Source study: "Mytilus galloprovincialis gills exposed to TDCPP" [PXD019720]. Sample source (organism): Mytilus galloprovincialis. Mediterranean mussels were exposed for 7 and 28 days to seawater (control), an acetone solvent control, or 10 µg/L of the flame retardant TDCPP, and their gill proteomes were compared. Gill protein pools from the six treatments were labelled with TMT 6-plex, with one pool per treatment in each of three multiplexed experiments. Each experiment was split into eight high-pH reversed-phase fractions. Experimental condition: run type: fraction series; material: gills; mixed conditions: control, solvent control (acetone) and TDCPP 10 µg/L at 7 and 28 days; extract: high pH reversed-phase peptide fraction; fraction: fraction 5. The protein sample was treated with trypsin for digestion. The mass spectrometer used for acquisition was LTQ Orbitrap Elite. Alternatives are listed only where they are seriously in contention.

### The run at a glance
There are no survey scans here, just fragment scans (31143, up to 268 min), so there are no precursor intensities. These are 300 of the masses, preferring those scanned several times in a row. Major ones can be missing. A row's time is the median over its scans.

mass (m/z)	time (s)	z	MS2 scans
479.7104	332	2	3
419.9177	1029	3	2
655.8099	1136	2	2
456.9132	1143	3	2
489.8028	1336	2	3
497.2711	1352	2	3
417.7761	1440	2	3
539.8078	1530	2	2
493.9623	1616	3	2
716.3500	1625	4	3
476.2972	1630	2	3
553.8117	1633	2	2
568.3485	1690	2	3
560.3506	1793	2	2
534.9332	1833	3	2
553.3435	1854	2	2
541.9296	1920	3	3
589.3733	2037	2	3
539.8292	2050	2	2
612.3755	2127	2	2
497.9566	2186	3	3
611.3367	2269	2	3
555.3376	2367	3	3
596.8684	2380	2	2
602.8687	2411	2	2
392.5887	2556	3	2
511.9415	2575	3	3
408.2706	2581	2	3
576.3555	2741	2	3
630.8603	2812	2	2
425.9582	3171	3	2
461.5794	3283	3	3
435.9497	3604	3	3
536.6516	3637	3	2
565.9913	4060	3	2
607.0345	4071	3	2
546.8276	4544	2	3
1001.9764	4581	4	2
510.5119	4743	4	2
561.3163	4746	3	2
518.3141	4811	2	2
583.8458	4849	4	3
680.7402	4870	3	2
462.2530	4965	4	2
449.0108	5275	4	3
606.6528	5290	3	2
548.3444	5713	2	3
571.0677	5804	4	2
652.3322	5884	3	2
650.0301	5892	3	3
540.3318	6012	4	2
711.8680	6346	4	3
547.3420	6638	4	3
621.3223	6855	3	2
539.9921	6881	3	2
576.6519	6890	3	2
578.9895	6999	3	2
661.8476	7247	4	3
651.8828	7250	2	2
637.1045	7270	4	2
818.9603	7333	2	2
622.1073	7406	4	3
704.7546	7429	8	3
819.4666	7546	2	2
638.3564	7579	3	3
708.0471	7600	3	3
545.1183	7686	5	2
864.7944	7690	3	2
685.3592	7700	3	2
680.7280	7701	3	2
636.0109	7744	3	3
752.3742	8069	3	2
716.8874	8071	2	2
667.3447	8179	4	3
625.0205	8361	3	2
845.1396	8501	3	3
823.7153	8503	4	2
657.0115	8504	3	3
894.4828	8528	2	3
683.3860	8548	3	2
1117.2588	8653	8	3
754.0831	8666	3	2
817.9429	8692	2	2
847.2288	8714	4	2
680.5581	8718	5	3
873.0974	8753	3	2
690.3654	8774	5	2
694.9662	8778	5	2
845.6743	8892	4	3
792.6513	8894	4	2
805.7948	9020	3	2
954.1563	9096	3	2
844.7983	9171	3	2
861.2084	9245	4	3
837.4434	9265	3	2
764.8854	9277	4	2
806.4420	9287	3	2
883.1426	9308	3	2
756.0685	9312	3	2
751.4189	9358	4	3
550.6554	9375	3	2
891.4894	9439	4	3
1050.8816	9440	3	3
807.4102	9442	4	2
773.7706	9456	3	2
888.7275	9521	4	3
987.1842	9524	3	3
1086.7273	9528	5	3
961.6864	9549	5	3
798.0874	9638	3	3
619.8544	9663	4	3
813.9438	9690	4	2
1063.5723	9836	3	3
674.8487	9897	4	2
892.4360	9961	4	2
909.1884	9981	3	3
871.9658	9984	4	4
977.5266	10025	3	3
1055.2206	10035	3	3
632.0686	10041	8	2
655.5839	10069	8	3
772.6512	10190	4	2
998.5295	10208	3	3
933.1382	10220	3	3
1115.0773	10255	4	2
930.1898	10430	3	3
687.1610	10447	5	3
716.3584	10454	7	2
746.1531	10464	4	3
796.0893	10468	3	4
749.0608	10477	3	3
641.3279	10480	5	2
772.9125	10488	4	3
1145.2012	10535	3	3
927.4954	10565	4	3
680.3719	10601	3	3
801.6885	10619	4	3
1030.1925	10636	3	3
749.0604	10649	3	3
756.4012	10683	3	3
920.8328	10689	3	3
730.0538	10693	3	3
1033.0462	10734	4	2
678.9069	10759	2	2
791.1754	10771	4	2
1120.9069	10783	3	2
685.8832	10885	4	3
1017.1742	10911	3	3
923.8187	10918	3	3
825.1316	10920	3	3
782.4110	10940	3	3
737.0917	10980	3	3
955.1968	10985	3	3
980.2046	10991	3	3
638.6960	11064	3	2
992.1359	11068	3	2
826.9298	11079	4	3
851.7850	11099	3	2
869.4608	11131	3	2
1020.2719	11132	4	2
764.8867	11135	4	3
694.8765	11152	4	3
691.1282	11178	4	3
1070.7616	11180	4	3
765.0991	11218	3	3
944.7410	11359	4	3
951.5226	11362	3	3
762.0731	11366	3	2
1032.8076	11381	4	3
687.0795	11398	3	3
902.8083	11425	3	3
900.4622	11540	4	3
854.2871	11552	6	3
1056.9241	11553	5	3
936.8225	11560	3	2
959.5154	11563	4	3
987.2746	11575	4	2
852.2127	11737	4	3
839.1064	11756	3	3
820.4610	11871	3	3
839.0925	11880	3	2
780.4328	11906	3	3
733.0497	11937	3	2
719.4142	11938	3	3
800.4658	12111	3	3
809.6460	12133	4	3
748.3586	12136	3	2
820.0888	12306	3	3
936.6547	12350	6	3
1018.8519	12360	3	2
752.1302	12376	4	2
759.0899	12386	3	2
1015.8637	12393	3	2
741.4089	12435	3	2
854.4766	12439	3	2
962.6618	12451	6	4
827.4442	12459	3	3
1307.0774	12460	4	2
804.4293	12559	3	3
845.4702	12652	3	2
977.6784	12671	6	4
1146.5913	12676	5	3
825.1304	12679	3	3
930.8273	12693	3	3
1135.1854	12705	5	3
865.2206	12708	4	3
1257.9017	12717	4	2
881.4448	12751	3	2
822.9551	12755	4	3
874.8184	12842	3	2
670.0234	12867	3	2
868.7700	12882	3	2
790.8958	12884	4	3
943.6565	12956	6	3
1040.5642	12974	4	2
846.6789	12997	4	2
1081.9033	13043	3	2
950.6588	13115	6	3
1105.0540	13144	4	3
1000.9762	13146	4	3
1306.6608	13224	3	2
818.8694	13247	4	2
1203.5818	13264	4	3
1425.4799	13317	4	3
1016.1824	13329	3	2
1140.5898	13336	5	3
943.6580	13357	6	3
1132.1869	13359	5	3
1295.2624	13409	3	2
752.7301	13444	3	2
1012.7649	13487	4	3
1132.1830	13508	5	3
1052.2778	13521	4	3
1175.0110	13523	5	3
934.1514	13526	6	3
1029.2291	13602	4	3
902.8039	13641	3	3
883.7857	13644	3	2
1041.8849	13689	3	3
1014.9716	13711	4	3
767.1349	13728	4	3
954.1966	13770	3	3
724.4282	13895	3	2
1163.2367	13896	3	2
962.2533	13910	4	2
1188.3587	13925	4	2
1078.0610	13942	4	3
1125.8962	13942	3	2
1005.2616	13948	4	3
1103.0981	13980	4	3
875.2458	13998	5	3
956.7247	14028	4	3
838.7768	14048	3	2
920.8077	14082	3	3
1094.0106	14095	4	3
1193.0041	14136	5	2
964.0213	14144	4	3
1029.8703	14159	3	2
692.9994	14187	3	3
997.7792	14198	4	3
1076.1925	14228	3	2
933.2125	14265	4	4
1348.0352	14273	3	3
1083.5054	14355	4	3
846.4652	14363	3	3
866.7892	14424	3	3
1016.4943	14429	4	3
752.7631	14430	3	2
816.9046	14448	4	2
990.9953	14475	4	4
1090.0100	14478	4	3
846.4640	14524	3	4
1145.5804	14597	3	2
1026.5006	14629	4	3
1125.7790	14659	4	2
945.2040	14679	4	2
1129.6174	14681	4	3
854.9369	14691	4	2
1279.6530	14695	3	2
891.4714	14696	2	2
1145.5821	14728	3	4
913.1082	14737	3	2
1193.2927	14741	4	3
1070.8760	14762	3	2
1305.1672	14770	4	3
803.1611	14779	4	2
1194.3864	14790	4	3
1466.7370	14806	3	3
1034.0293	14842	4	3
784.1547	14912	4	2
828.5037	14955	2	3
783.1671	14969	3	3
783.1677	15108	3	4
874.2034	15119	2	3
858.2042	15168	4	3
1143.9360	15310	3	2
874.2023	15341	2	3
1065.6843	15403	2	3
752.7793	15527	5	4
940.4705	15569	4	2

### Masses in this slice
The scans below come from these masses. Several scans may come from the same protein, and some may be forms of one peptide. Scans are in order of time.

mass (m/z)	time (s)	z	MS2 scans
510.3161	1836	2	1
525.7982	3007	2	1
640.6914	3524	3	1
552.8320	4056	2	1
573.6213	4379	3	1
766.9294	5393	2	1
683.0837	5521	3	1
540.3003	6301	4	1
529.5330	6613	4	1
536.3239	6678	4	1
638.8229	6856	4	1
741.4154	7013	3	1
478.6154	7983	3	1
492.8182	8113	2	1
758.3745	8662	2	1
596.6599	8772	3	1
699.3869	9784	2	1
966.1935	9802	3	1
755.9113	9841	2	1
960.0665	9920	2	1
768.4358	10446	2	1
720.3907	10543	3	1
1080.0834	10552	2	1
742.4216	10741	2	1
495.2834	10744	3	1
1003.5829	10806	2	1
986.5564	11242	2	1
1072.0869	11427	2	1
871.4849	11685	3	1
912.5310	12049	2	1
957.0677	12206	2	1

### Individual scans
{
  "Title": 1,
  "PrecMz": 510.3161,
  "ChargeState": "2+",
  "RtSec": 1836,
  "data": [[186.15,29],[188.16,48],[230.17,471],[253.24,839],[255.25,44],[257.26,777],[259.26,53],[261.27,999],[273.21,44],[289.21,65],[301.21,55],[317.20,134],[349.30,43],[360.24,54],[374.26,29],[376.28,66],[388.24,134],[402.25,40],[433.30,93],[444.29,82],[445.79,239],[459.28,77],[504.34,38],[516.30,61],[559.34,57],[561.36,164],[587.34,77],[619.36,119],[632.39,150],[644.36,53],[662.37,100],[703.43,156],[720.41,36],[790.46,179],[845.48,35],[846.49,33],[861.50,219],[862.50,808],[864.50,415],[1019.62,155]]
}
Candidate peptides: {"[+229.1629]-SAAGAGK[+229.1629]": 0.99}
Interpreted peaks:
| m/z | ion |
|---|---|
| 230.17 | intact tag |
| 561.36 | y4 |
| 703.43 | y6 |
| 1019.62 | p |
| 632.39 | y5 |
| 317.20 | b1 |
| 388.24 | b2 |
| 433.30 | y2 |
| 459.28 | b3 |
| 587.34 | b5 |
| 376.28 | y1 |
| 289.21 | a1 |
| 516.30 | b4 |
| 559.34 | a5 |
| 360.24 | a2 |
| 644.36 | b6 |
| 504.34 | y3 |

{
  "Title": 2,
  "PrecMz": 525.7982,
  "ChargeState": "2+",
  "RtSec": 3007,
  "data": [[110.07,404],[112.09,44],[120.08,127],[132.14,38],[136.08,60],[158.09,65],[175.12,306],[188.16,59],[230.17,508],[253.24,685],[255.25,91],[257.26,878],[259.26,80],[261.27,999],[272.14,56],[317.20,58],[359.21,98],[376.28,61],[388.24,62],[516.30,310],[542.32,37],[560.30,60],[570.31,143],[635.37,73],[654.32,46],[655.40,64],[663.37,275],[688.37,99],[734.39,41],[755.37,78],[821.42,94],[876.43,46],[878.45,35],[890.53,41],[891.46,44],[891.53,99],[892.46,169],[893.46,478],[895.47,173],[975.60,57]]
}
Candidate peptides: {"[+229.1629]-SAQFVNR": 0.98}
Interpreted peaks:
| m/z | ion |
|---|---|
| 230.17 | intact tag |
| 516.30 | b3 |
| 175.12 | y1 |
| 663.37 | b4 |
| 120.08 | Imm-F |
| 635.37 | a4 |
| 158.09 | y1-17 |
| 388.24 | b2 |
| 317.20 | b1 |
| 272.14 | y2-17 |
| 112.09 | Imm-R-17 |
| 734.39 | y6 |

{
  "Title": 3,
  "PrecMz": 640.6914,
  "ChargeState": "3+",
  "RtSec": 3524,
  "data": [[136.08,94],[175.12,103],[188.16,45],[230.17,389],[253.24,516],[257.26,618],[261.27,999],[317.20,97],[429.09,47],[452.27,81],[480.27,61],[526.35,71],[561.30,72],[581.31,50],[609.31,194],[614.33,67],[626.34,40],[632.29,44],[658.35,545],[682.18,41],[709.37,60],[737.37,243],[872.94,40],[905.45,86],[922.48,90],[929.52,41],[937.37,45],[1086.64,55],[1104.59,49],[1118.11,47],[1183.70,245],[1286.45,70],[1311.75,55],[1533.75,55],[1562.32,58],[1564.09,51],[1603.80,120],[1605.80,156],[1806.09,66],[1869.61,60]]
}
Candidate peptides: {"[+229.1629]-SYEQPAK[+229.1629]PPTTSR": 0.99}
Interpreted peaks:
| m/z | ion |
|---|---|
| 658.35 | y6 |
| 230.17 | intact tag |
| 1183.70 | y9 |
| 737.37 | b4 |
| 609.31 | b3 |
| 175.12 | y1 |
| 317.20 | b1 |
| 136.08 | Imm-Y |
| 905.45 | b6 |
| 452.27 | a2 |
| 561.30 | y5 |
| 526.35 | internal PAK[+229.1629] |
| 480.27 | b2 |
| 709.37 | a4 |
| 1086.64 | y8 |
| 1311.75 | y10 |
| 581.31 | a3 |

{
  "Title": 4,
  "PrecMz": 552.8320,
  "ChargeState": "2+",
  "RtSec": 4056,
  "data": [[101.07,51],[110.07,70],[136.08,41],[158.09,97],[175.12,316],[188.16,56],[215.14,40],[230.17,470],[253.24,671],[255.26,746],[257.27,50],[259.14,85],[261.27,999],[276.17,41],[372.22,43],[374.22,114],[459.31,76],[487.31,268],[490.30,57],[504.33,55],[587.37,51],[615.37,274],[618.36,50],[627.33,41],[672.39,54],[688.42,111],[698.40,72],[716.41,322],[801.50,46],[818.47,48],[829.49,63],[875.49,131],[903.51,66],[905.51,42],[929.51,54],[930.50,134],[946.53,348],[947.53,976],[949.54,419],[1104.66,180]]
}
Candidate peptides: {"[+229.1629]-GSIQTLTR": 0.99}
Interpreted peaks:
| m/z | ion |
|---|---|
| 230.17 | intact tag |
| 716.41 | b5 |
| 175.12 | y1 |
| 615.37 | b4 |
| 487.31 | b3 |
| 1104.66 | p |
| 374.22 | b2 |
| 688.42 | a5 |
| 158.09 | y1-17 |
| 259.14 | y2-17 |
| 459.31 | a3 |
| 698.40 | b5-18 |
| 829.49 | b6 |
| 490.30 | y4 |
| 101.07 | Imm-Q |
| 587.37 | a4 |
| 618.36 | y5 |
| 818.47 | y7 |
| 801.50 | a6 |
| 372.22 | y3-17 |
| 276.17 | y2 |

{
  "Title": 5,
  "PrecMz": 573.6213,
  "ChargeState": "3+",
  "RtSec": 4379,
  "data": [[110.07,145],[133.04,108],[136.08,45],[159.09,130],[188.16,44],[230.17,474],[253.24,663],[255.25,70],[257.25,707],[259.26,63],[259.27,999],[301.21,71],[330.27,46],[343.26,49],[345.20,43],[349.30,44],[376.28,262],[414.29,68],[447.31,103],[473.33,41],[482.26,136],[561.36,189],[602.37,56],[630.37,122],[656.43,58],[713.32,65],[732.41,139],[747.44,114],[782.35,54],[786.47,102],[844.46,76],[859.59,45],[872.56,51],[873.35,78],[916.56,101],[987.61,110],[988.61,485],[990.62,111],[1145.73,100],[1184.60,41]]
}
Candidate peptides: {"[+229.1629]-DHC[+57.0215]AC[+57.0215]VWNAK[+229.1629]": 0.99}
Interpreted peaks:
| m/z | ion |
|---|---|
| 230.17 | intact tag |
| 376.28 | y1 |
| 561.36 | y3 |
| 110.07 | Imm-H |
| 482.26 | b2 |
| 159.09 | Imm-W |
| 747.44 | y4 |
| 133.04 | Imm-C(cam) |
| 447.31 | y2 |
| 873.35 | b5 |
| 713.32 | b4 |
| 345.20 | b1 |

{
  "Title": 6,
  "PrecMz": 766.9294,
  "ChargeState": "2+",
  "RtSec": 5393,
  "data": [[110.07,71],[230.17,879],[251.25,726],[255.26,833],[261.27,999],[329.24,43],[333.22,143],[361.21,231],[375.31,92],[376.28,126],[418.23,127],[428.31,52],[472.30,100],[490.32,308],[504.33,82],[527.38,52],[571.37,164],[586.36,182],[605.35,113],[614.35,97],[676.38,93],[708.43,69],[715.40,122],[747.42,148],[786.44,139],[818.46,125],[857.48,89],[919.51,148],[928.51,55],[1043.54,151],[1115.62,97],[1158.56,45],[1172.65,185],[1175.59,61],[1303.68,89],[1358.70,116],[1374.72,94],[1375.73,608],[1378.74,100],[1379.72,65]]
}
Candidate peptides: {"[+229.1629]-MGPVTAAADNK[+229.1629]": 0.99}
Interpreted peaks:
| m/z | ion |
|---|---|
| 230.17 | intact tag |
| 490.32 | y2 |
| 361.21 | b1 |
| 1172.65 | y10 |
| 586.36 | a4 |
| 1043.54 | b9 |
| 919.51 | y7 |
| 747.42 | y5 |
| 333.22 | a1 |
| 786.44 | b6 |
| 418.23 | b2 |
| 376.28 | y1 |
| 818.46 | y6 |
| 715.40 | b5 |
| 605.35 | y3 |
| 614.35 | b4 |
| 676.38 | y4 |
| 857.48 | b7 |
| 928.51 | b8 |

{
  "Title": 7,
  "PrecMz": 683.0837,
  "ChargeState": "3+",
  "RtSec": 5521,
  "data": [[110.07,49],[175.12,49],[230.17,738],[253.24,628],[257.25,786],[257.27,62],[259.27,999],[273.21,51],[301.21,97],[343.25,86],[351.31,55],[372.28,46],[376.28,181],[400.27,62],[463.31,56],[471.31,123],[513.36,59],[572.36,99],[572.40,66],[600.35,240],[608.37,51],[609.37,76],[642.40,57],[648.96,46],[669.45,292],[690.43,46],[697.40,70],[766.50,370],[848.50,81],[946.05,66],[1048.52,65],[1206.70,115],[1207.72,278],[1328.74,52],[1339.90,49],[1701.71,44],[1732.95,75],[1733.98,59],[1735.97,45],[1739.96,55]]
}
Candidate peptides: {"[+229.1629]-AVIEAEK[+229.1629]SAQVSK[+229.1629]": 0.90}
Interpreted peaks:
| m/z | ion |
|---|---|
| 230.17 | intact tag |
| 376.28 | y1 |
| 301.21 | b1 |
| 848.50 | y6 |
| 400.27 | b2 |
| 513.36 | b3 |
| 642.40 | b4 |
| 463.31 | y2 |
| 273.21 | a1 |
| 690.43 | y4 |
| 372.28 | a2 |

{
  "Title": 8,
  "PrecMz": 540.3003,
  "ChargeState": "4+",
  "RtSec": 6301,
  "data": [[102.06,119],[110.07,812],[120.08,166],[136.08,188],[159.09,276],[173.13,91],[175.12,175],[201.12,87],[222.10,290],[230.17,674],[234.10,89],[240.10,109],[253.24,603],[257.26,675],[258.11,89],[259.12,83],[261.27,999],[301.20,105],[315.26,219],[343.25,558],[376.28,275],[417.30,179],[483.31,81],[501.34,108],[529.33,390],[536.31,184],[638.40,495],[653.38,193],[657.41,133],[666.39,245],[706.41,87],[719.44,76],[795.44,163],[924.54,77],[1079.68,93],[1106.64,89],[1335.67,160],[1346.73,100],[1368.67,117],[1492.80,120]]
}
Candidate peptides: {"[+229.1629]-IWHEQELQEGFK[+229.1629]R": 0.99}
Interpreted peaks:
| m/z | ion |
|---|---|
| 110.07 | Imm-H |
| 230.17 | intact tag |
| 343.25 | b1 |
| 638.40 | a3 |
| 529.33 | b2 |
| 159.09 | Imm-W |
| 666.39 | b3 |
| 315.26 | a1 |
| 175.12 | y1 |
| 120.08 | Imm-F |
| 795.44 | b4 |
| 1492.80 | y10 |
| 102.06 | Imm-E |
| 240.10 | internal EQ-18 |
| 501.34 | a2 |
| 1346.73 | y9-17 |
| 258.11 | internal EQ |
| 719.44 | y4-17 |

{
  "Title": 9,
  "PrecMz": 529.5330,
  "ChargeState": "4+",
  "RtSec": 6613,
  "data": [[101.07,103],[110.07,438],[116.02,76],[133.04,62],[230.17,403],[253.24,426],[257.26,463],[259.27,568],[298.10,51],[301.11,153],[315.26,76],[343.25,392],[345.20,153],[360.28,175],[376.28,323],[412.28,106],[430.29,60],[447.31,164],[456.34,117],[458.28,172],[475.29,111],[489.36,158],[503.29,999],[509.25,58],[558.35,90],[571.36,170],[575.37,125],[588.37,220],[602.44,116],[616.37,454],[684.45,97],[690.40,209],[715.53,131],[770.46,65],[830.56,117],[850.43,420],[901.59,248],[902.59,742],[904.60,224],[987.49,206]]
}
Candidate peptides: {"[+229.1629]-IC[+57.0215]ILGDQVHC[+57.0215]DQAK[+229.1629]": 0.99}
Interpreted peaks:
| m/z | ion |
|---|---|
| 503.29 | b2 |
| 616.37 | b3 |
| 110.07 | Imm-H |
| 850.43 | y5 |
| 230.17 | intact tag |
| 343.25 | b1 |
| 376.28 | y1 |
| 588.37 | a3 |
| 690.40 | y4 |
| 987.49 | y6 |
| 447.31 | y2 |
| 301.11 | internal GDQ |
| 575.37 | y3 |
| 475.29 | a2 |
| 101.07 | Imm-Q |
| 558.35 | y3-17 |
| 315.26 | a1 |
| 133.04 | Imm-C(cam) |
| 430.29 | y2-17 |
| 298.10 | internal HC[+57.0215] |

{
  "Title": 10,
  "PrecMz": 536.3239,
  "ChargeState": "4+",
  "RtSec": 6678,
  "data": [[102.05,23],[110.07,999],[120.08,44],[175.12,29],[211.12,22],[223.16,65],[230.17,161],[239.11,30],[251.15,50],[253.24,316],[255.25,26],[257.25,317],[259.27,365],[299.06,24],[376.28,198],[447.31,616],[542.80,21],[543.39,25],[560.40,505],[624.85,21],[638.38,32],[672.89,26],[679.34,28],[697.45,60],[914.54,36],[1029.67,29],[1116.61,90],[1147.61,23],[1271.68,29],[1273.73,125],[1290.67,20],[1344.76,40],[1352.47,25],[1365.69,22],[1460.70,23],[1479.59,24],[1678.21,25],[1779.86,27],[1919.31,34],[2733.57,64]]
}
Candidate peptides: {"[+229.1629]-K[+229.1629]ISEIEDATHLAK[+229.1629]": 0.99}
Interpreted peaks:
| m/z | ion |
|---|---|
| 110.07 | Imm-H |
| 447.31 | y2 |
| 560.40 | y3 |
| 376.28 | y1 |
| 230.17 | intact tag |
| 1273.73 | b7 |
| 223.16 | internal HL-28 |
| 697.45 | y4 |
| 251.15 | internal HL |
| 1344.76 | b8 |
| 239.11 | internal TH |
| 1029.67 | b5 |
| 672.89 | b8^2 |
| 102.05 | Imm-E |
| 211.12 | internal TH-28 |

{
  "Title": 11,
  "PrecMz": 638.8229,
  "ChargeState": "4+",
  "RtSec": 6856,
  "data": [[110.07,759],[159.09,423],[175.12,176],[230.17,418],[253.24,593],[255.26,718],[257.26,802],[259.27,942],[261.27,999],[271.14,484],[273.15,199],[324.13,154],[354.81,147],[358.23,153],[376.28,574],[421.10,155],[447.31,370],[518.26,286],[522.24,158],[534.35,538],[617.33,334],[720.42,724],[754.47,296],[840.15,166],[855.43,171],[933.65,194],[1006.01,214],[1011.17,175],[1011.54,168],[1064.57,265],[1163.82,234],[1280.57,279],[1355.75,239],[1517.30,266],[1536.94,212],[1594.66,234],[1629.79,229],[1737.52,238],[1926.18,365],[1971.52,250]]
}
Candidate peptides: {"[+229.1629]-QC[+57.0215]VHTFYDHADQVWSAK[+229.1629] selected as M+2": 0.99}
Interpreted peaks:
| m/z | ion |
|---|---|
| 110.07 | Imm-H |
| 720.42 | y4 |
| 376.28 | y1 |
| 534.35 | y3 |
| 159.09 | Imm-W |
| 230.17 | intact tag |
| 447.31 | y2 |
| 617.33 | b3 |
| 518.26 | b2 |
| 855.43 | b5 |
| 324.13 | internal DHA |
| 358.23 | b1 |

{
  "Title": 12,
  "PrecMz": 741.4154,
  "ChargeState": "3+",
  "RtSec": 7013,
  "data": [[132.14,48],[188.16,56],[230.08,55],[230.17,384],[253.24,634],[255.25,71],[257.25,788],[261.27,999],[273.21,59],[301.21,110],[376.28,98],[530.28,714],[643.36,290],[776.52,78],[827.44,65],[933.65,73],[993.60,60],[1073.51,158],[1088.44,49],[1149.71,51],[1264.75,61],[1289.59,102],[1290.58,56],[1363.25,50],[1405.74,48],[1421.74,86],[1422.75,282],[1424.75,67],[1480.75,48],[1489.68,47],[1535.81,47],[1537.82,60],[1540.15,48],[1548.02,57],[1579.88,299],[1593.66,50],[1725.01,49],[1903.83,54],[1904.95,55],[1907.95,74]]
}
Candidate peptides: {"[+229.1629]-ANDLPSMDTDSLK[+229.1629]K[+229.1629]": 0.99}
Interpreted peaks:
| m/z | ion |
|---|---|
| 530.28 | b3 |
| 230.17 | intact tag |
| 1579.88 | y10 |
| 643.36 | b4 |
| 1073.51 | b8 |
| 301.21 | b1 |
| 1289.59 | b10 |
| 376.28 | y1 |
| 933.65 | y4 |
| 827.44 | b6 |
| 1264.75 | y7 |
| 273.21 | a1 |
| 1149.71 | y6 |
| 1489.68 | b12 |

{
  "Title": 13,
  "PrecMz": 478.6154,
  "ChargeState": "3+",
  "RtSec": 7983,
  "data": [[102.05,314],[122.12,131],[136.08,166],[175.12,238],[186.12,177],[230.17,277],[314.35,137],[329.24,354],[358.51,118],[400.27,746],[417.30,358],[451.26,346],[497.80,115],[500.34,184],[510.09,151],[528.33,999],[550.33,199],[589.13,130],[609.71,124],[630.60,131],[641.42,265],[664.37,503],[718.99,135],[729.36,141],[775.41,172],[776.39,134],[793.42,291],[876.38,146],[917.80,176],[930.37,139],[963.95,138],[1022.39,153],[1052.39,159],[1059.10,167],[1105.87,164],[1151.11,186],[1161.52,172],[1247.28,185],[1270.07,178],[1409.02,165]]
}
Candidate peptides: {"[+229.1629]-VAQLENVYLR": 0.99}
Interpreted peaks:
| m/z | ion |
|---|---|
| 528.33 | b3 |
| 400.27 | b2 |
| 664.37 | y5 |
| 329.24 | b1 |
| 451.26 | y3 |
| 102.05 | Imm-E |
| 793.42 | y6 |
| 230.17 | intact tag |
| 641.42 | b4 |
| 175.12 | y1 |
| 550.33 | y4 |
| 500.34 | a3 |
| 775.41 | y6-18 |
| 136.08 | Imm-Y |
| 776.39 | y6-17 |

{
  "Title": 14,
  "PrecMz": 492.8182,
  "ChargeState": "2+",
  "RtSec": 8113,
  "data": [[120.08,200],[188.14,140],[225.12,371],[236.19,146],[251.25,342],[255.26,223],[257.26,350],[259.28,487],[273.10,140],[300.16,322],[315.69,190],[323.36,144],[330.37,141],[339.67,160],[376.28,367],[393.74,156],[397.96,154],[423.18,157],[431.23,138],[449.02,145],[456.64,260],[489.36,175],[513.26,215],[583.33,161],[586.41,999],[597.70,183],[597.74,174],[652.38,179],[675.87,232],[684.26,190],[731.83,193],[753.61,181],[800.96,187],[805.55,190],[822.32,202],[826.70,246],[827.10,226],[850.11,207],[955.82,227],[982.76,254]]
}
Candidate peptides: {"[+42.0106]-SIGVPIK[+229.1629]": 0.50, "something else": 0.50}
Interpreted peaks:
| m/z | ion |
|---|---|
| 586.41 | y3 |
| 225.12 | b2-18 |
| 376.28 | y1 |
| 300.16 | b3 |
| 489.36 | y2 |

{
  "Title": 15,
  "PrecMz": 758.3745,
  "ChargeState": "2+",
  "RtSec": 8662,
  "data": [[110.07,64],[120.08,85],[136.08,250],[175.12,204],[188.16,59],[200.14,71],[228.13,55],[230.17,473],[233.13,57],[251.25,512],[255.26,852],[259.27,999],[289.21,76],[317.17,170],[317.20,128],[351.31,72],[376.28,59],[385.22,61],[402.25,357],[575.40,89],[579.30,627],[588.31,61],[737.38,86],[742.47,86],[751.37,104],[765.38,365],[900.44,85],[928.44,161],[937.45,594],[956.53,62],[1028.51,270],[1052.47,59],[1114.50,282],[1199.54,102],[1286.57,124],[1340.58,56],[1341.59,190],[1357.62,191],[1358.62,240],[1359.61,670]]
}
Candidate peptides: {"[+229.1629]-SFDWYADNIR": 0.99}
Interpreted peaks:
| m/z | ion |
|---|---|
| 579.30 | b3 |
| 937.45 | y7 |
| 230.17 | intact tag |
| 765.38 | b4 |
| 402.25 | y3 |
| 1114.50 | b7 |
| 136.08 | Imm-Y |
| 175.12 | y1 |
| 928.44 | b5 |
| 317.20 | b1 |
| 751.37 | y6 |
| 1199.54 | y9 |
| 737.38 | a4 |
| 900.44 | a5 |
| 120.08 | Imm-F |
| 289.21 | a1 |
| 385.22 | y3-17 |
| 588.31 | y5 |
| 1052.47 | y8 |

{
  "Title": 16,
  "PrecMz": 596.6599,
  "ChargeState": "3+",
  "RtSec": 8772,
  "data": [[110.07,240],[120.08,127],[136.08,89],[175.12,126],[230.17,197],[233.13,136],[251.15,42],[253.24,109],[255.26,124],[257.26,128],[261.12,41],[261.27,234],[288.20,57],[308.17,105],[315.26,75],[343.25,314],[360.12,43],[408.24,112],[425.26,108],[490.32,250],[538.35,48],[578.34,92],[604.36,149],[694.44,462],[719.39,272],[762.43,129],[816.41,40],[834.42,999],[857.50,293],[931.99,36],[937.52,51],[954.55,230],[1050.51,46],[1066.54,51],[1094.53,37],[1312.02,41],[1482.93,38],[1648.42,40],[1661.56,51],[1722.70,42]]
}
Candidate peptides: {"[+229.1629]-LFNDDPYVGIHLR": 0.99}
Interpreted peaks:
| m/z | ion |
|---|---|
| 834.42 | b5 |
| 694.44 | y6 |
| 343.25 | b1 |
| 857.50 | y7 |
| 719.39 | b4 |
| 490.32 | b2 |
| 110.07 | Imm-H |
| 954.55 | y8 |
| 230.17 | intact tag |
| 604.36 | b3 |
| 233.13 | internal PY-28 |
| 120.08 | Imm-F |
| 175.12 | y1 |
| 408.24 | y3-17 |
| 425.26 | y3 |
| 308.17 | internal GIH |
| 578.34 | y5-17 |
| 136.08 | Imm-Y |
| 315.26 | a1 |
| 288.20 | y2 |
| 937.52 | y8-17 |
| 1066.54 | a7 |
| 538.35 | y4 |
| 251.15 | internal IH |
| 261.12 | internal PY |
| 816.41 | b5-18 |
| 1094.53 | b7 |

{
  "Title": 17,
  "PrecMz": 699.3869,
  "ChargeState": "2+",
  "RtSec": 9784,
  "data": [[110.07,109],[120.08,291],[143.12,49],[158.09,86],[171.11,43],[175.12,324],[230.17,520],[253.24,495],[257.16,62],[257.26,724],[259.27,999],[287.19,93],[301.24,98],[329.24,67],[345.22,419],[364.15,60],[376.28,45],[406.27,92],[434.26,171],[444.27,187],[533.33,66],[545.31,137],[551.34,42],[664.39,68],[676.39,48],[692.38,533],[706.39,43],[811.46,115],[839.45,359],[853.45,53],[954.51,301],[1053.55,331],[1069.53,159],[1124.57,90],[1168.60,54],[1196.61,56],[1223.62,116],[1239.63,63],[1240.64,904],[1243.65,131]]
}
Candidate peptides: {"[+229.1629]-VDTFFVDAVR": 0.99}
Interpreted peaks:
| m/z | ion |
|---|---|
| 692.38 | b4 |
| 230.17 | intact tag |
| 345.22 | y3 |
| 839.45 | b5 |
| 1053.55 | b7 |
| 175.12 | y1 |
| 954.51 | y8 |
| 120.08 | Imm-F |
| 444.27 | b2 |
| 1069.53 | y9 |
| 545.31 | b3 |
| 811.46 | a5 |
| 301.24 | a1 |
| 1124.57 | b8 |
| 158.09 | y1-17 |
| 664.39 | a4 |
| 329.24 | b1 |
| 257.16 | y2-17 |
| 364.15 | internal DTF |
| 853.45 | y7 |
| 143.12 | internal AV-28 |
| 171.11 | internal AV |
| 706.39 | y6 |

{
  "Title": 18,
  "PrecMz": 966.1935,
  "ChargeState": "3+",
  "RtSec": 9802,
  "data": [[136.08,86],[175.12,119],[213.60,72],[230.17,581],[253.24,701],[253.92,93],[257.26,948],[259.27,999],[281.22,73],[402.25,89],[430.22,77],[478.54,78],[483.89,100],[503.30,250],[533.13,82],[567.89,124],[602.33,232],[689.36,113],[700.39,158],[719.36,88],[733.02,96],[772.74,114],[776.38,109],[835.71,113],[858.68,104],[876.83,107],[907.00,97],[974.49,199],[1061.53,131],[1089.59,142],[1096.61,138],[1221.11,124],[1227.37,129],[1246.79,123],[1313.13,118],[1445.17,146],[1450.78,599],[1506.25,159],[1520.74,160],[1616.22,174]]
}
Candidate peptides: {"[+229.1629]-ATEAVTGDK[+229.1629]DFTLLSISADNTIR": 0.90}
Interpreted peaks:
| m/z | ion |
|---|---|
| 1450.78 | y13 |
| 230.17 | intact tag |
| 503.30 | y4 |
| 602.33 | b4 |
| 974.49 | b8 |
| 1089.59 | y10 |
| 175.12 | y1 |
| 689.36 | y6 |
| 776.38 | y7 |
| 402.25 | b2 |

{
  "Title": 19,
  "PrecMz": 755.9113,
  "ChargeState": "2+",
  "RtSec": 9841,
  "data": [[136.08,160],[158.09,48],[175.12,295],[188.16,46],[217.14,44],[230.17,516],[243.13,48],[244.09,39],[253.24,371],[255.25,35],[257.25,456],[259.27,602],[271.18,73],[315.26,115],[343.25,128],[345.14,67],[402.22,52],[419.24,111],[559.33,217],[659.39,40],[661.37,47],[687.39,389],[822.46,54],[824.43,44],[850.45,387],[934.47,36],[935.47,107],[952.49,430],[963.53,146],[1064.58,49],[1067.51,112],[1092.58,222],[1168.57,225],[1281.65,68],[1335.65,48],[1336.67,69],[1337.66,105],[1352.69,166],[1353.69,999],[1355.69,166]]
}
Candidate peptides: {"[+229.1629]-LTDQYLEMLR": 0.99}
Interpreted peaks:
| m/z | ion |
|---|---|
| 230.17 | intact tag |
| 952.49 | y7 |
| 687.39 | b4 |
| 850.45 | b5 |
| 175.12 | y1 |
| 1168.57 | y9 |
| 1092.58 | b7 |
| 559.33 | b3 |
| 136.08 | Imm-Y |
| 963.53 | b6 |
| 343.25 | b1 |
| 315.26 | a1 |
| 1067.51 | y8 |
| 419.24 | y3 |
| 935.47 | y7-17 |
| 271.18 | y2-17 |
| 345.14 | internal TDQ |
| 822.46 | a5 |
| 402.22 | y3-17 |
| 1064.58 | a7 |
| 158.09 | y1-17 |
| 243.13 | internal LE |
| 661.37 | y5 |
| 824.43 | y6 |
| 659.39 | a4 |
| 244.09 | internal DQ |
| 934.47 | y7-18 |

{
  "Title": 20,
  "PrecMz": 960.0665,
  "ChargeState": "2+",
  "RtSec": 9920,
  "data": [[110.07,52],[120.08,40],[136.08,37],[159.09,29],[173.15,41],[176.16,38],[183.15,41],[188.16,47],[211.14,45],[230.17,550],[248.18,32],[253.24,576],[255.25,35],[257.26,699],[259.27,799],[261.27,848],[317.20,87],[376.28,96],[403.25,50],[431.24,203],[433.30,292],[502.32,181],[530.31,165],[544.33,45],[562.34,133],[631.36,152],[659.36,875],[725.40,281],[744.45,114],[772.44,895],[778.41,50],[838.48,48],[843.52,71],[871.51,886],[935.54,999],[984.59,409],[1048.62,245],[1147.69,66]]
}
Candidate peptides: {"[+229.1629]-SNVEIVIPIYEGK[+229.1629]": 0.99}
Interpreted peaks:
| m/z | ion |
|---|---|
| 935.54 | y6 |
| 772.44 | b5 |
| 871.51 | b6 |
| 659.36 | b4 |
| 230.17 | intact tag |
| 984.59 | b7 |
| 433.30 | y2 |
| 725.40 | y4 |
| 1048.62 | y7 |
| 431.24 | b2 |
| 502.32 | a3 |
| 530.31 | b3 |
| 631.36 | a4 |
| 562.34 | y3 |
| 744.45 | a5 |
| 376.28 | y1 |
| 317.20 | b1 |
| 843.52 | a6 |
| 1147.69 | y8 |
| 403.25 | a2 |
| 838.48 | y5 |
| 544.33 | y3-18 |
| 211.14 | internal IP |
| 183.15 | internal IP-28 |
| 136.08 | Imm-Y |

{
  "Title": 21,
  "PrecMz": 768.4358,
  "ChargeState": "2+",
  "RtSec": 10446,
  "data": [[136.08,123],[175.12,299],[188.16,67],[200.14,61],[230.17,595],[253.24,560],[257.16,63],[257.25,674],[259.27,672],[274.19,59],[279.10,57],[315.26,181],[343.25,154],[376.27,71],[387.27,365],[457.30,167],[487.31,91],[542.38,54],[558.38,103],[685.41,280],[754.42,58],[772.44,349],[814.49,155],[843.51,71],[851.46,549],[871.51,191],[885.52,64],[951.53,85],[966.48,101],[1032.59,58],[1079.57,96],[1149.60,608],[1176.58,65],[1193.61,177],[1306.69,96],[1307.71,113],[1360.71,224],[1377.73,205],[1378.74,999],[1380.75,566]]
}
Candidate peptides: {"[+229.1629]-LNIDSVYDIVR": 0.99}
Interpreted peaks:
| m/z | ion |
|---|---|
| 1149.60 | b8 |
| 230.17 | intact tag |
| 851.46 | y7 |
| 387.27 | y3 |
| 772.44 | b5 |
| 175.12 | y1 |
| 685.41 | b4 |
| 871.51 | b6 |
| 315.26 | a1 |
| 1193.61 | y10 |
| 457.30 | b2 |
| 343.25 | b1 |
| 136.08 | Imm-Y |
| 966.48 | y8 |
| 1079.57 | y9 |
| 843.51 | a6 |
| 1176.58 | y10-17 |
| 257.16 | y2-17 |
| 274.19 | y2 |
| 754.42 | b5-18 |
| 279.10 | internal YD |
| 542.38 | a3 |
Probable co-eluting peptide: [+229.1629]-LSGVLDAFEK[+229.1629], 2+, precursor 768.96. Ions: y1 376.27, b3 487.31, b6 814.49, b7 885.52, y6 951.53, b8 1032.59

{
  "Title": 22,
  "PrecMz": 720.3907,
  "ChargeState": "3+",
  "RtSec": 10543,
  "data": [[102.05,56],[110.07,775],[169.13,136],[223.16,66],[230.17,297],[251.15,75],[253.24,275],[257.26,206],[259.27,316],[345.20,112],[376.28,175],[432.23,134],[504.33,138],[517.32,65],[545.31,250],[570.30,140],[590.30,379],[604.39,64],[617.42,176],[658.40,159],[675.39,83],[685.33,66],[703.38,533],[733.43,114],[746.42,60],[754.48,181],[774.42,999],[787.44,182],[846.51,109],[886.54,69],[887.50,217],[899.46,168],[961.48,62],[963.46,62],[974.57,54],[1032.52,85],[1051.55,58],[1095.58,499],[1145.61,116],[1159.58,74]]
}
Candidate peptides: {"[+229.1629]-DSSALAILPVTLDTPM[+15.9949]NR": 0.90}
Interpreted peaks:
| m/z | ion |
|---|---|
| 774.42 | b6 |
| 703.38 | b5 |
| 1095.58 | y10-64 |
| 590.30 | b4 |
| 230.17 | intact tag |
| 887.50 | b7 |
| 899.46 | y8-64 |
| 570.30 | y5-64 |
| 432.23 | b2 |
| 345.20 | b1 |
| 675.39 | a5 |
| 1159.58 | y10 |
| 685.33 | y6-64 |
| 963.46 | y8 |

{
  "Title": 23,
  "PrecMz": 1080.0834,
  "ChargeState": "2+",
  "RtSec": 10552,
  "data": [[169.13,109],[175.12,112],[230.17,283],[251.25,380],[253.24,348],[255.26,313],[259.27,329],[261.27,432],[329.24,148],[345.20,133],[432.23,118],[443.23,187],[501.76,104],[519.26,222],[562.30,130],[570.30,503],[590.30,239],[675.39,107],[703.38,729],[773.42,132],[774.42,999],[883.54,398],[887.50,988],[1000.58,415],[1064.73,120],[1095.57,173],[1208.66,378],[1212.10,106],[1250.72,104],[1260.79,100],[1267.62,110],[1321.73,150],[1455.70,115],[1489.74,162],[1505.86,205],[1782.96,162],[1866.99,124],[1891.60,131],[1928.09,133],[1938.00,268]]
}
The same neutral mass as scan 22, in a different charge state and at about the same time. Recurring here: that scan's b1, b2, b4, b5, b6 and b7.
Candidate peptides: {"[+229.1629]-DSSALAILPVTLDTPM[+15.9949]NR": 0.99}
Interpreted peaks:
| m/z | ion |
|---|---|
| 774.42 | b6 |
| 887.50 | b7 |
| 703.38 | b5 |
| 570.30 | y5-64 |
| 1000.58 | b8 |
| 1208.66 | y11-64 |
| 230.17 | intact tag |
| 590.30 | b4 |
| 519.26 | b3 |
| 1505.86 | y14-64 |
| 345.20 | b1 |
| 562.30 | a4 |
| 432.23 | b2 |
| 175.12 | y1 |
| 675.39 | a5 |

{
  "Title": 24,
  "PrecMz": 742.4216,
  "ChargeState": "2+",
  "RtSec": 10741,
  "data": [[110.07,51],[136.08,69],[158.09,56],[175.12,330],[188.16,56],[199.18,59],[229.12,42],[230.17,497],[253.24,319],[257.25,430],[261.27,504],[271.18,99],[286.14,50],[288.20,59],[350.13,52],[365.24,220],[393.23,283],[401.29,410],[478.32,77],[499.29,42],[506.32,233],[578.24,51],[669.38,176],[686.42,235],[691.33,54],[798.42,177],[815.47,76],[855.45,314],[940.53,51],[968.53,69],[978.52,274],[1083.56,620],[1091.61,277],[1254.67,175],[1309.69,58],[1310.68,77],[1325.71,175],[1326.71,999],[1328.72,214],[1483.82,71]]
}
Candidate peptides: {"[+229.1629]-YIYEGLDLLR": 0.99}
Interpreted peaks:
| m/z | ion |
|---|---|
| 1083.56 | b7 |
| 230.17 | intact tag |
| 401.29 | y3 |
| 175.12 | y1 |
| 855.45 | b5 |
| 393.23 | b1 |
| 1091.61 | y9 |
| 978.52 | y8 |
| 686.42 | y6 |
| 506.32 | b2 |
| 365.24 | a1 |
| 798.42 | b4 |
| 669.38 | b3 |
| 271.18 | y2-17 |
| 478.32 | a2 |
| 815.47 | y7 |
| 968.53 | b6 |
| 136.08 | Imm-Y |
| 288.20 | y2 |
| 158.09 | y1-17 |
| 350.13 | internal YEG |
| 940.53 | a6 |
| 286.14 | internal GLD |
| 229.12 | internal LD |
| 499.29 | y4-17 |

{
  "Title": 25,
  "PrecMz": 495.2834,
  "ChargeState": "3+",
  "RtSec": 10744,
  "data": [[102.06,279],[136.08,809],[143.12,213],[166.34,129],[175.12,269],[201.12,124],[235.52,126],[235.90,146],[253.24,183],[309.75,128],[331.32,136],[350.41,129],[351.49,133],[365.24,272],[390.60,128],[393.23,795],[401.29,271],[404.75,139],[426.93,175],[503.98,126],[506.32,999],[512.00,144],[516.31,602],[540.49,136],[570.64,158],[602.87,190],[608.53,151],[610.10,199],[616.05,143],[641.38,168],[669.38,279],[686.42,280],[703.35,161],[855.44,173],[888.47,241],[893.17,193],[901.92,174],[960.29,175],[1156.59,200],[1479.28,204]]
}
Same neutral mass as scan 24, at another charge and at about the same time. Shared peaks include scan 24's b1, b2, b3, b5, y1, y3 and y6.
Candidate peptides: {"[+229.1629]-YIYEGLDLLR": 0.99}
Interpreted peaks:
| m/z | ion |
|---|---|
| 506.32 | b2 |
| 136.08 | Imm-Y |
| 393.23 | b1 |
| 516.31 | y4 |
| 686.42 | y6 |
| 102.06 | Imm-E |
| 669.38 | b3 |
| 365.24 | a1 |
| 401.29 | y3 |
| 175.12 | y1 |
| 855.44 | b5 |
| 641.38 | a3 |

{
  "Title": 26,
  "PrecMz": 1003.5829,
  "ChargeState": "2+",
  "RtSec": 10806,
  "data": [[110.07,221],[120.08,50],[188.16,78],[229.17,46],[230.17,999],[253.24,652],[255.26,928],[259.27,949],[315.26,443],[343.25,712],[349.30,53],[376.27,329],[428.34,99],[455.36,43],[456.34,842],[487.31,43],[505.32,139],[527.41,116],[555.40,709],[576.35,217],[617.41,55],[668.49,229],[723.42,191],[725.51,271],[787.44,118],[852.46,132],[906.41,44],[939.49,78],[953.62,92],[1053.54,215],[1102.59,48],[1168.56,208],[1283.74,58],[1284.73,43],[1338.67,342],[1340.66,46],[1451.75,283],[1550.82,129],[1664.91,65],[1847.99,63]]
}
Candidate peptides: {"[+229.1629]-IIVIGIDNSEFAEK[+229.1629]": 0.99}
Interpreted peaks:
| m/z | ion |
|---|---|
| 230.17 | intact tag |
| 456.34 | b2 |
| 343.25 | b1 |
| 555.40 | b3 |
| 315.26 | a1 |
| 1338.67 | y10 |
| 376.27 | y1 |
| 1451.75 | y11 |
| 725.51 | b5 |
| 668.49 | b4 |
| 576.35 | y3 |
| 1053.54 | y7 |
| 1168.56 | y8 |
| 723.42 | y4 |
| 505.32 | y2 |
| 852.46 | y5 |
| 1550.82 | y12 |
| 527.41 | a3 |
| 428.34 | a2 |
| 953.62 | b7 |
| 939.49 | y6 |
| 1283.74 | b10 |
| 120.08 | Imm-F |
| 487.31 | y2-18 |

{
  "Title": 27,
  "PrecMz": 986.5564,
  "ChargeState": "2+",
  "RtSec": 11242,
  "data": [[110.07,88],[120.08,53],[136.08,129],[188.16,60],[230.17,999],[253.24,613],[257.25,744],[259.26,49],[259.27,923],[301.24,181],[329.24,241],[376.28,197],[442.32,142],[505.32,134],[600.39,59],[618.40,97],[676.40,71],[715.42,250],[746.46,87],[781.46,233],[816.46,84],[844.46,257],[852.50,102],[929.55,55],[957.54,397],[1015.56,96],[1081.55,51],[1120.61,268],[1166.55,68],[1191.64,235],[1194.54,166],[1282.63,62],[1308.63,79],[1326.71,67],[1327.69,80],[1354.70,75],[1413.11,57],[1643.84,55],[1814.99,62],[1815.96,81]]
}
Candidate peptides: {"[+229.1629]-VLGTDELYAYIEK[+229.1629]": 0.99}
Interpreted peaks:
| m/z | ion |
|---|---|
| 230.17 | intact tag |
| 957.54 | b7 |
| 1120.61 | b8 |
| 844.46 | b6 |
| 715.42 | b5 |
| 329.24 | b1 |
| 1191.64 | b9 |
| 781.46 | y4 |
| 376.28 | y1 |
| 301.24 | a1 |
| 442.32 | b2 |
| 505.32 | y2 |
| 136.08 | Imm-Y |
| 852.50 | y5 |
| 618.40 | y3 |
| 1015.56 | y6 |
| 816.46 | a6 |
| 1354.70 | b10 |
| 1326.71 | a10 |
| 600.39 | b4 |
| 929.55 | a7 |

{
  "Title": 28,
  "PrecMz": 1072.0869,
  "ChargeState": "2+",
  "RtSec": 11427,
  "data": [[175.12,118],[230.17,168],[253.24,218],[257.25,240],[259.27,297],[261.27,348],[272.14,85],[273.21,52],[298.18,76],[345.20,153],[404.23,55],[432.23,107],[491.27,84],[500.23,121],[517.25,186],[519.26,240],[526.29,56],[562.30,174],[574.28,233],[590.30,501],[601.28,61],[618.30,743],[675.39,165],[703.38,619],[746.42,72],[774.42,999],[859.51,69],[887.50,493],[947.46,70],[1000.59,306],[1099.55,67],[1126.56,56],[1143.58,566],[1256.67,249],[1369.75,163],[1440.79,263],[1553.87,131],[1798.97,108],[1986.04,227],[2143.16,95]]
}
Against scan 22, this peptide measures about 15.99 Da lighter. Recurring here: scan 22's b1, b2, b4, b5, b6 and b7. Moved by the same mass: that scan's y8 to 947.46, y10 to 1143.58.
Candidate peptides: {"[+229.1629]-DSSALAILPVTLDTPMNR": 0.99}
Interpreted peaks:
| m/z | ion |
|---|---|
| 774.42 | b6 |
| 618.30 | y5 |
| 703.38 | b5 |
| 1143.58 | y10 |
| 590.30 | b4 |
| 887.50 | b7 |
| 1000.59 | b8 |
| 1440.79 | y13 |
| 1256.67 | y11 |
| 519.26 | b3 |
| 517.25 | y4 |
| 562.30 | a4 |
| 230.17 | intact tag |
| 675.39 | a5 |
| 1369.75 | y12 |
| 345.20 | b1 |
| 1553.87 | y14 |
| 500.23 | y4-17 |
| 175.12 | y1 |
| 1798.97 | y17 |
| 432.23 | b2 |
| 2143.16 | p |
| 272.14 | y2-17 |
| 491.27 | a3 |
| 298.18 | internal PVT |
| 746.42 | a6 |
| 947.46 | y8 |
| 859.51 | a7 |
| 601.28 | y5-17 |
| 526.29 | internal PVTLD |
| 1126.56 | y10-17 |
| 404.23 | a2 |

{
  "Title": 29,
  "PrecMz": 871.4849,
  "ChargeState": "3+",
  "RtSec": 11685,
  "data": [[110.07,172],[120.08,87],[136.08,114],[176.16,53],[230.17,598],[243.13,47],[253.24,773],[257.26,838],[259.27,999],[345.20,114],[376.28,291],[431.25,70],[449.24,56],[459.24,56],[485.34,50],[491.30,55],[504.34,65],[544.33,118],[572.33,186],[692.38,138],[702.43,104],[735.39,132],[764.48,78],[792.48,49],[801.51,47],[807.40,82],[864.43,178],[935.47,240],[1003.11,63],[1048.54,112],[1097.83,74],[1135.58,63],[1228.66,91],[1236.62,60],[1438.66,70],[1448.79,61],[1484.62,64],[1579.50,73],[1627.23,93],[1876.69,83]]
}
Candidate peptides: {"[+229.1629]-DNLYEAISTVLK[+229.1629]DSNDK[+229.1629]": 0.99}
Interpreted peaks:
| m/z | ion |
|---|---|
| 230.17 | intact tag |
| 376.28 | y1 |
| 935.47 | b6 |
| 572.33 | b3 |
| 864.43 | b5 |
| 692.38 | y4 |
| 735.39 | b4 |
| 544.33 | a3 |
| 345.20 | b1 |
| 136.08 | Imm-Y |
| 1048.54 | b7 |
| 807.40 | y5 |
| 431.25 | a2 |
| 1135.58 | b8 |
| 1448.79 | b11 |
| 1236.62 | b9 |
| 459.24 | b2 |
| 491.30 | y2 |

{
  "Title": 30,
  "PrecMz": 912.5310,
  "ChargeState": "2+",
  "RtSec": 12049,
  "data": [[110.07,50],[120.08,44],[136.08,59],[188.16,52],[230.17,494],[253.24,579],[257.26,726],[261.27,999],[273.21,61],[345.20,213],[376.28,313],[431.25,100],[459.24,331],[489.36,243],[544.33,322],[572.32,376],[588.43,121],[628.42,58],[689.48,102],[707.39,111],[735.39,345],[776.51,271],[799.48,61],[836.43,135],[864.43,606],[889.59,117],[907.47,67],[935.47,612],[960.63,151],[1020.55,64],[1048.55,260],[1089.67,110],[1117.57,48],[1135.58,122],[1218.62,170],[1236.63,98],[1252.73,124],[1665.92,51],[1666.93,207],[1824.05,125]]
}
Compared with scan 29, this peptide measures about 788.39 Da lighter. Shared peaks include that scan's b3, b4, b5, b6, b7, b8, b9 and y1.
Candidate peptides: {"[+229.1629]-DNLYEAISTVLK[+229.1629]": 0.99}
Interpreted peaks:
| m/z | ion |
|---|---|
| 935.47 | b6 |
| 864.43 | b5 |
| 230.17 | intact tag |
| 572.32 | b3 |
| 735.39 | b4 |
| 459.24 | b2 |
| 544.33 | a3 |
| 376.28 | y1 |
| 776.51 | y5 |
| 1048.55 | b7 |
| 489.36 | y2 |
| 345.20 | b1 |
| 1218.62 | b9-18 |
| 960.63 | y7 |
| 836.43 | a5 |
| 1824.05 | p |
| 1252.73 | y9 |
| 1135.58 | b8 |
| 588.43 | y3 |
| 889.59 | y6 |
| 707.39 | a4 |
| 1089.67 | y8 |
| 689.48 | y4 |
| 431.25 | a2 |
| 1236.63 | b9 |
| 907.47 | a6 |
| 1020.55 | a7 |
| 136.08 | Imm-Y |
| 1117.57 | b8-18 |

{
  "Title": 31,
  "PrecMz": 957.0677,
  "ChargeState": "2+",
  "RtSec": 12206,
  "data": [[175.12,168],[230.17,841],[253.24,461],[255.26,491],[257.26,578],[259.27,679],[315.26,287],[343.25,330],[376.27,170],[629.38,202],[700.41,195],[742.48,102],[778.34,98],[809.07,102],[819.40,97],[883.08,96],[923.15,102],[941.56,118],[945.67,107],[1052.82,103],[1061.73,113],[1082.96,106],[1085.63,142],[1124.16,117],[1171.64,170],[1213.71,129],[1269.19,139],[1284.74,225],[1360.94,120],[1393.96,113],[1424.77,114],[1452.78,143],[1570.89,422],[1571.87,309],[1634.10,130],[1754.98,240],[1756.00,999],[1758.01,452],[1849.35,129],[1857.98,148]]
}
Candidate peptides: {"[+229.1629]-ITNAALQTELVEILR": 0.99}
Interpreted peaks:
| m/z | ion |
|---|---|
| 230.17 | intact tag |
| 1570.89 | y14 |
| 343.25 | b1 |
| 315.26 | a1 |
| 1284.74 | b10 |
| 629.38 | b4 |
| 700.41 | b5 |
| 1171.64 | b9 |
| 175.12 | y1 |
| 1452.78 | y13-17 |
| 1213.71 | y10 |
| 941.56 | b7 |
| 742.48 | y6 |

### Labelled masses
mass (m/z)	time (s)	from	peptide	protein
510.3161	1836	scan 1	[+229.1629]-SAAGAGK[+229.1629]	Dynein heavy chain, axonemal (A0A8B6CV28)
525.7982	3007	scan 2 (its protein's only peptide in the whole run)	[+229.1629]-SAQFVNR	Uncharacterized protein (A0A8B6FT57) (rests on one peptide)
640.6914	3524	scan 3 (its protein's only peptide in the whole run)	[+229.1629]-SYEQPAK[+229.1629]PPTTSR	Uncharacterized protein (A0A8B6H7L9) (rests on one peptide)
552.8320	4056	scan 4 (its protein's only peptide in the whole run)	[+229.1629]-GSIQTLTR	TRAF3-interacting protein 1 (A0A8B6DSC2) (rests on one peptide)
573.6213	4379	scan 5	[+229.1629]-DHC[+57.0215]AC[+57.0215]VWNAK[+229.1629]	Prolactin regulatory element-binding protein (A0A8B6C154)
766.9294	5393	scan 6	[+229.1629]-MGPVTAAADNK[+229.1629]	Ras-related protein Rab-1A (A0A8B6HND2)
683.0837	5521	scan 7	[+229.1629]-AVIEAEK[+229.1629]SAQVSK[+229.1629]	Band 7 domain-containing protein (A0A8B6GGD0)
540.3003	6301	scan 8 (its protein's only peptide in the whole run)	[+229.1629]-IWHEQELQEGFK[+229.1629]R	asparagine--tRNA ligase (A0A8B6FKR8) (rests on one peptide)
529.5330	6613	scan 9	[+229.1629]-IC[+57.0215]ILGDQVHC[+57.0215]DQAK[+229.1629]	Large ribosomal subunit protein uL1 (A0A8B6CGB4)
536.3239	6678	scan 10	[+229.1629]-K[+229.1629]ISEIEDATHLAK[+229.1629]	Band 7 domain-containing protein (A0A8B6GGD0)
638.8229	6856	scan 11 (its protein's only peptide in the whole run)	[+229.1629]-QC[+57.0215]VHTFYDHADQVWSAK[+229.1629] selected as M+2	WD repeat-containing protein 61 (A0A8B6GS64) (rests on one peptide)
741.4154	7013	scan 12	[+229.1629]-ANDLPSMDTDSLK[+229.1629]K[+229.1629]	Large ribosomal subunit protein uL1 (A0A8B6CGB4)
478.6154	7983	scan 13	[+229.1629]-VAQLENVYLR	Small nuclear ribonucleoprotein Sm D3 (A0A8B6HEZ7)
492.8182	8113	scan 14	[+42.0106]-SIGVPIK[+229.1629] (uncertain)	Small nuclear ribonucleoprotein Sm D3 (A0A8B6HEZ7), if the peptide is right
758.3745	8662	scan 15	[+229.1629]-SFDWYADNIR	UspA domain-containing protein (A0A8B6H5R0)
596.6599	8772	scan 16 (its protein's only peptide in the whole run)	[+229.1629]-LFNDDPYVGIHLR	GDP-fucose protein O-fucosyltransferase 1 (A0A8B6CVY9) (rests on one peptide)
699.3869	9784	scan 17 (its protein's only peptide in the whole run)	[+229.1629]-VDTFFVDAVR	Peroxidase (A0A8B6GSJ9) (rests on one peptide)
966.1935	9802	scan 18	[+229.1629]-ATEAVTGDK[+229.1629]DFTLLSISADNTIR	Prolactin regulatory element-binding protein (A0A8B6C154)
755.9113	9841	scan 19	[+229.1629]-LTDQYLEMLR	Band 7 domain-containing protein (A0A8B6GGD0)
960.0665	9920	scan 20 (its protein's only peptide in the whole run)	[+229.1629]-SNVEIVIPIYEGK[+229.1629]	Vacuolar protein sorting-associated protein 13A/C (A0A8B6GM30) (rests on one peptide)
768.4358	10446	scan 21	[+229.1629]-LNIDSVYDIVR	Band 7 domain-containing protein (A0A8B6GGD0)
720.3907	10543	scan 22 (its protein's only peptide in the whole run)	[+229.1629]-DSSALAILPVTLDTPM[+15.9949]NR	Dihydropteridine reductase (A0A8B6E8V1) (rests on one peptide)
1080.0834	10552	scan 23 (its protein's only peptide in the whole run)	[+229.1629]-DSSALAILPVTLDTPM[+15.9949]NR	Dihydropteridine reductase (A0A8B6E8V1) (rests on one peptide)
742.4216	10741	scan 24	[+229.1629]-YIYEGLDLLR	Winged helix-turn-helix domain-containing protein (A0A8B6G020)
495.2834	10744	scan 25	[+229.1629]-YIYEGLDLLR	Winged helix-turn-helix domain-containing protein (A0A8B6G020)
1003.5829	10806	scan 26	[+229.1629]-IIVIGIDNSEFAEK[+229.1629]	UspA domain-containing protein (A0A8B6H5R0)
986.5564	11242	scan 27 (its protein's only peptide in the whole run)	[+229.1629]-VLGTDELYAYIEK[+229.1629]	non-specific serine/threonine protein kinase (A0A8B6G6Y8) (rests on one peptide)
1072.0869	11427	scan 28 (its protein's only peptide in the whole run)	[+229.1629]-DSSALAILPVTLDTPMNR	Dihydropteridine reductase (A0A8B6E8V1) (rests on one peptide)
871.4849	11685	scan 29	[+229.1629]-DNLYEAISTVLK[+229.1629]DSNDK[+229.1629]	Large ribosomal subunit protein uL1 (A0A8B6CGB4)
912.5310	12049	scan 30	[+229.1629]-DNLYEAISTVLK[+229.1629]	Large ribosomal subunit protein uL1 (A0A8B6CGB4)
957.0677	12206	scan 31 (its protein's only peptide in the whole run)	[+229.1629]-ITNAALQTELVEILR	Cullin-5 (A0A8B6GC79) (rests on one peptide)

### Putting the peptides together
- Scans 5 and 18: 2 peptides of Prolactin regulatory element-binding protein (MGAL_10B048818, A0A8B6C154). These scans cover residues 215-224 and 352-374 of its 409 residues.
- Scans 7, 10, 19 and 21: 4 peptides of Band 7 domain-containing protein (MGAL_10B043190, A0A8B6GGD0). These scans cover residues 95-105, 214-226, 241-253 and 276-285 of its 328 residues.
- Scans 9, 12, 29 and 30: 4 peptides of Large ribosomal subunit protein uL1 (MGAL_10B054213, A0A8B6CGB4). These scans cover residues 178-194 and 235-262 of its 387 residues.
- Scans 15 and 26: 2 peptides of UspA domain-containing protein (MGAL_10B057697, A0A8B6H5R0). These scans cover residues 8-31 of its 145 residues.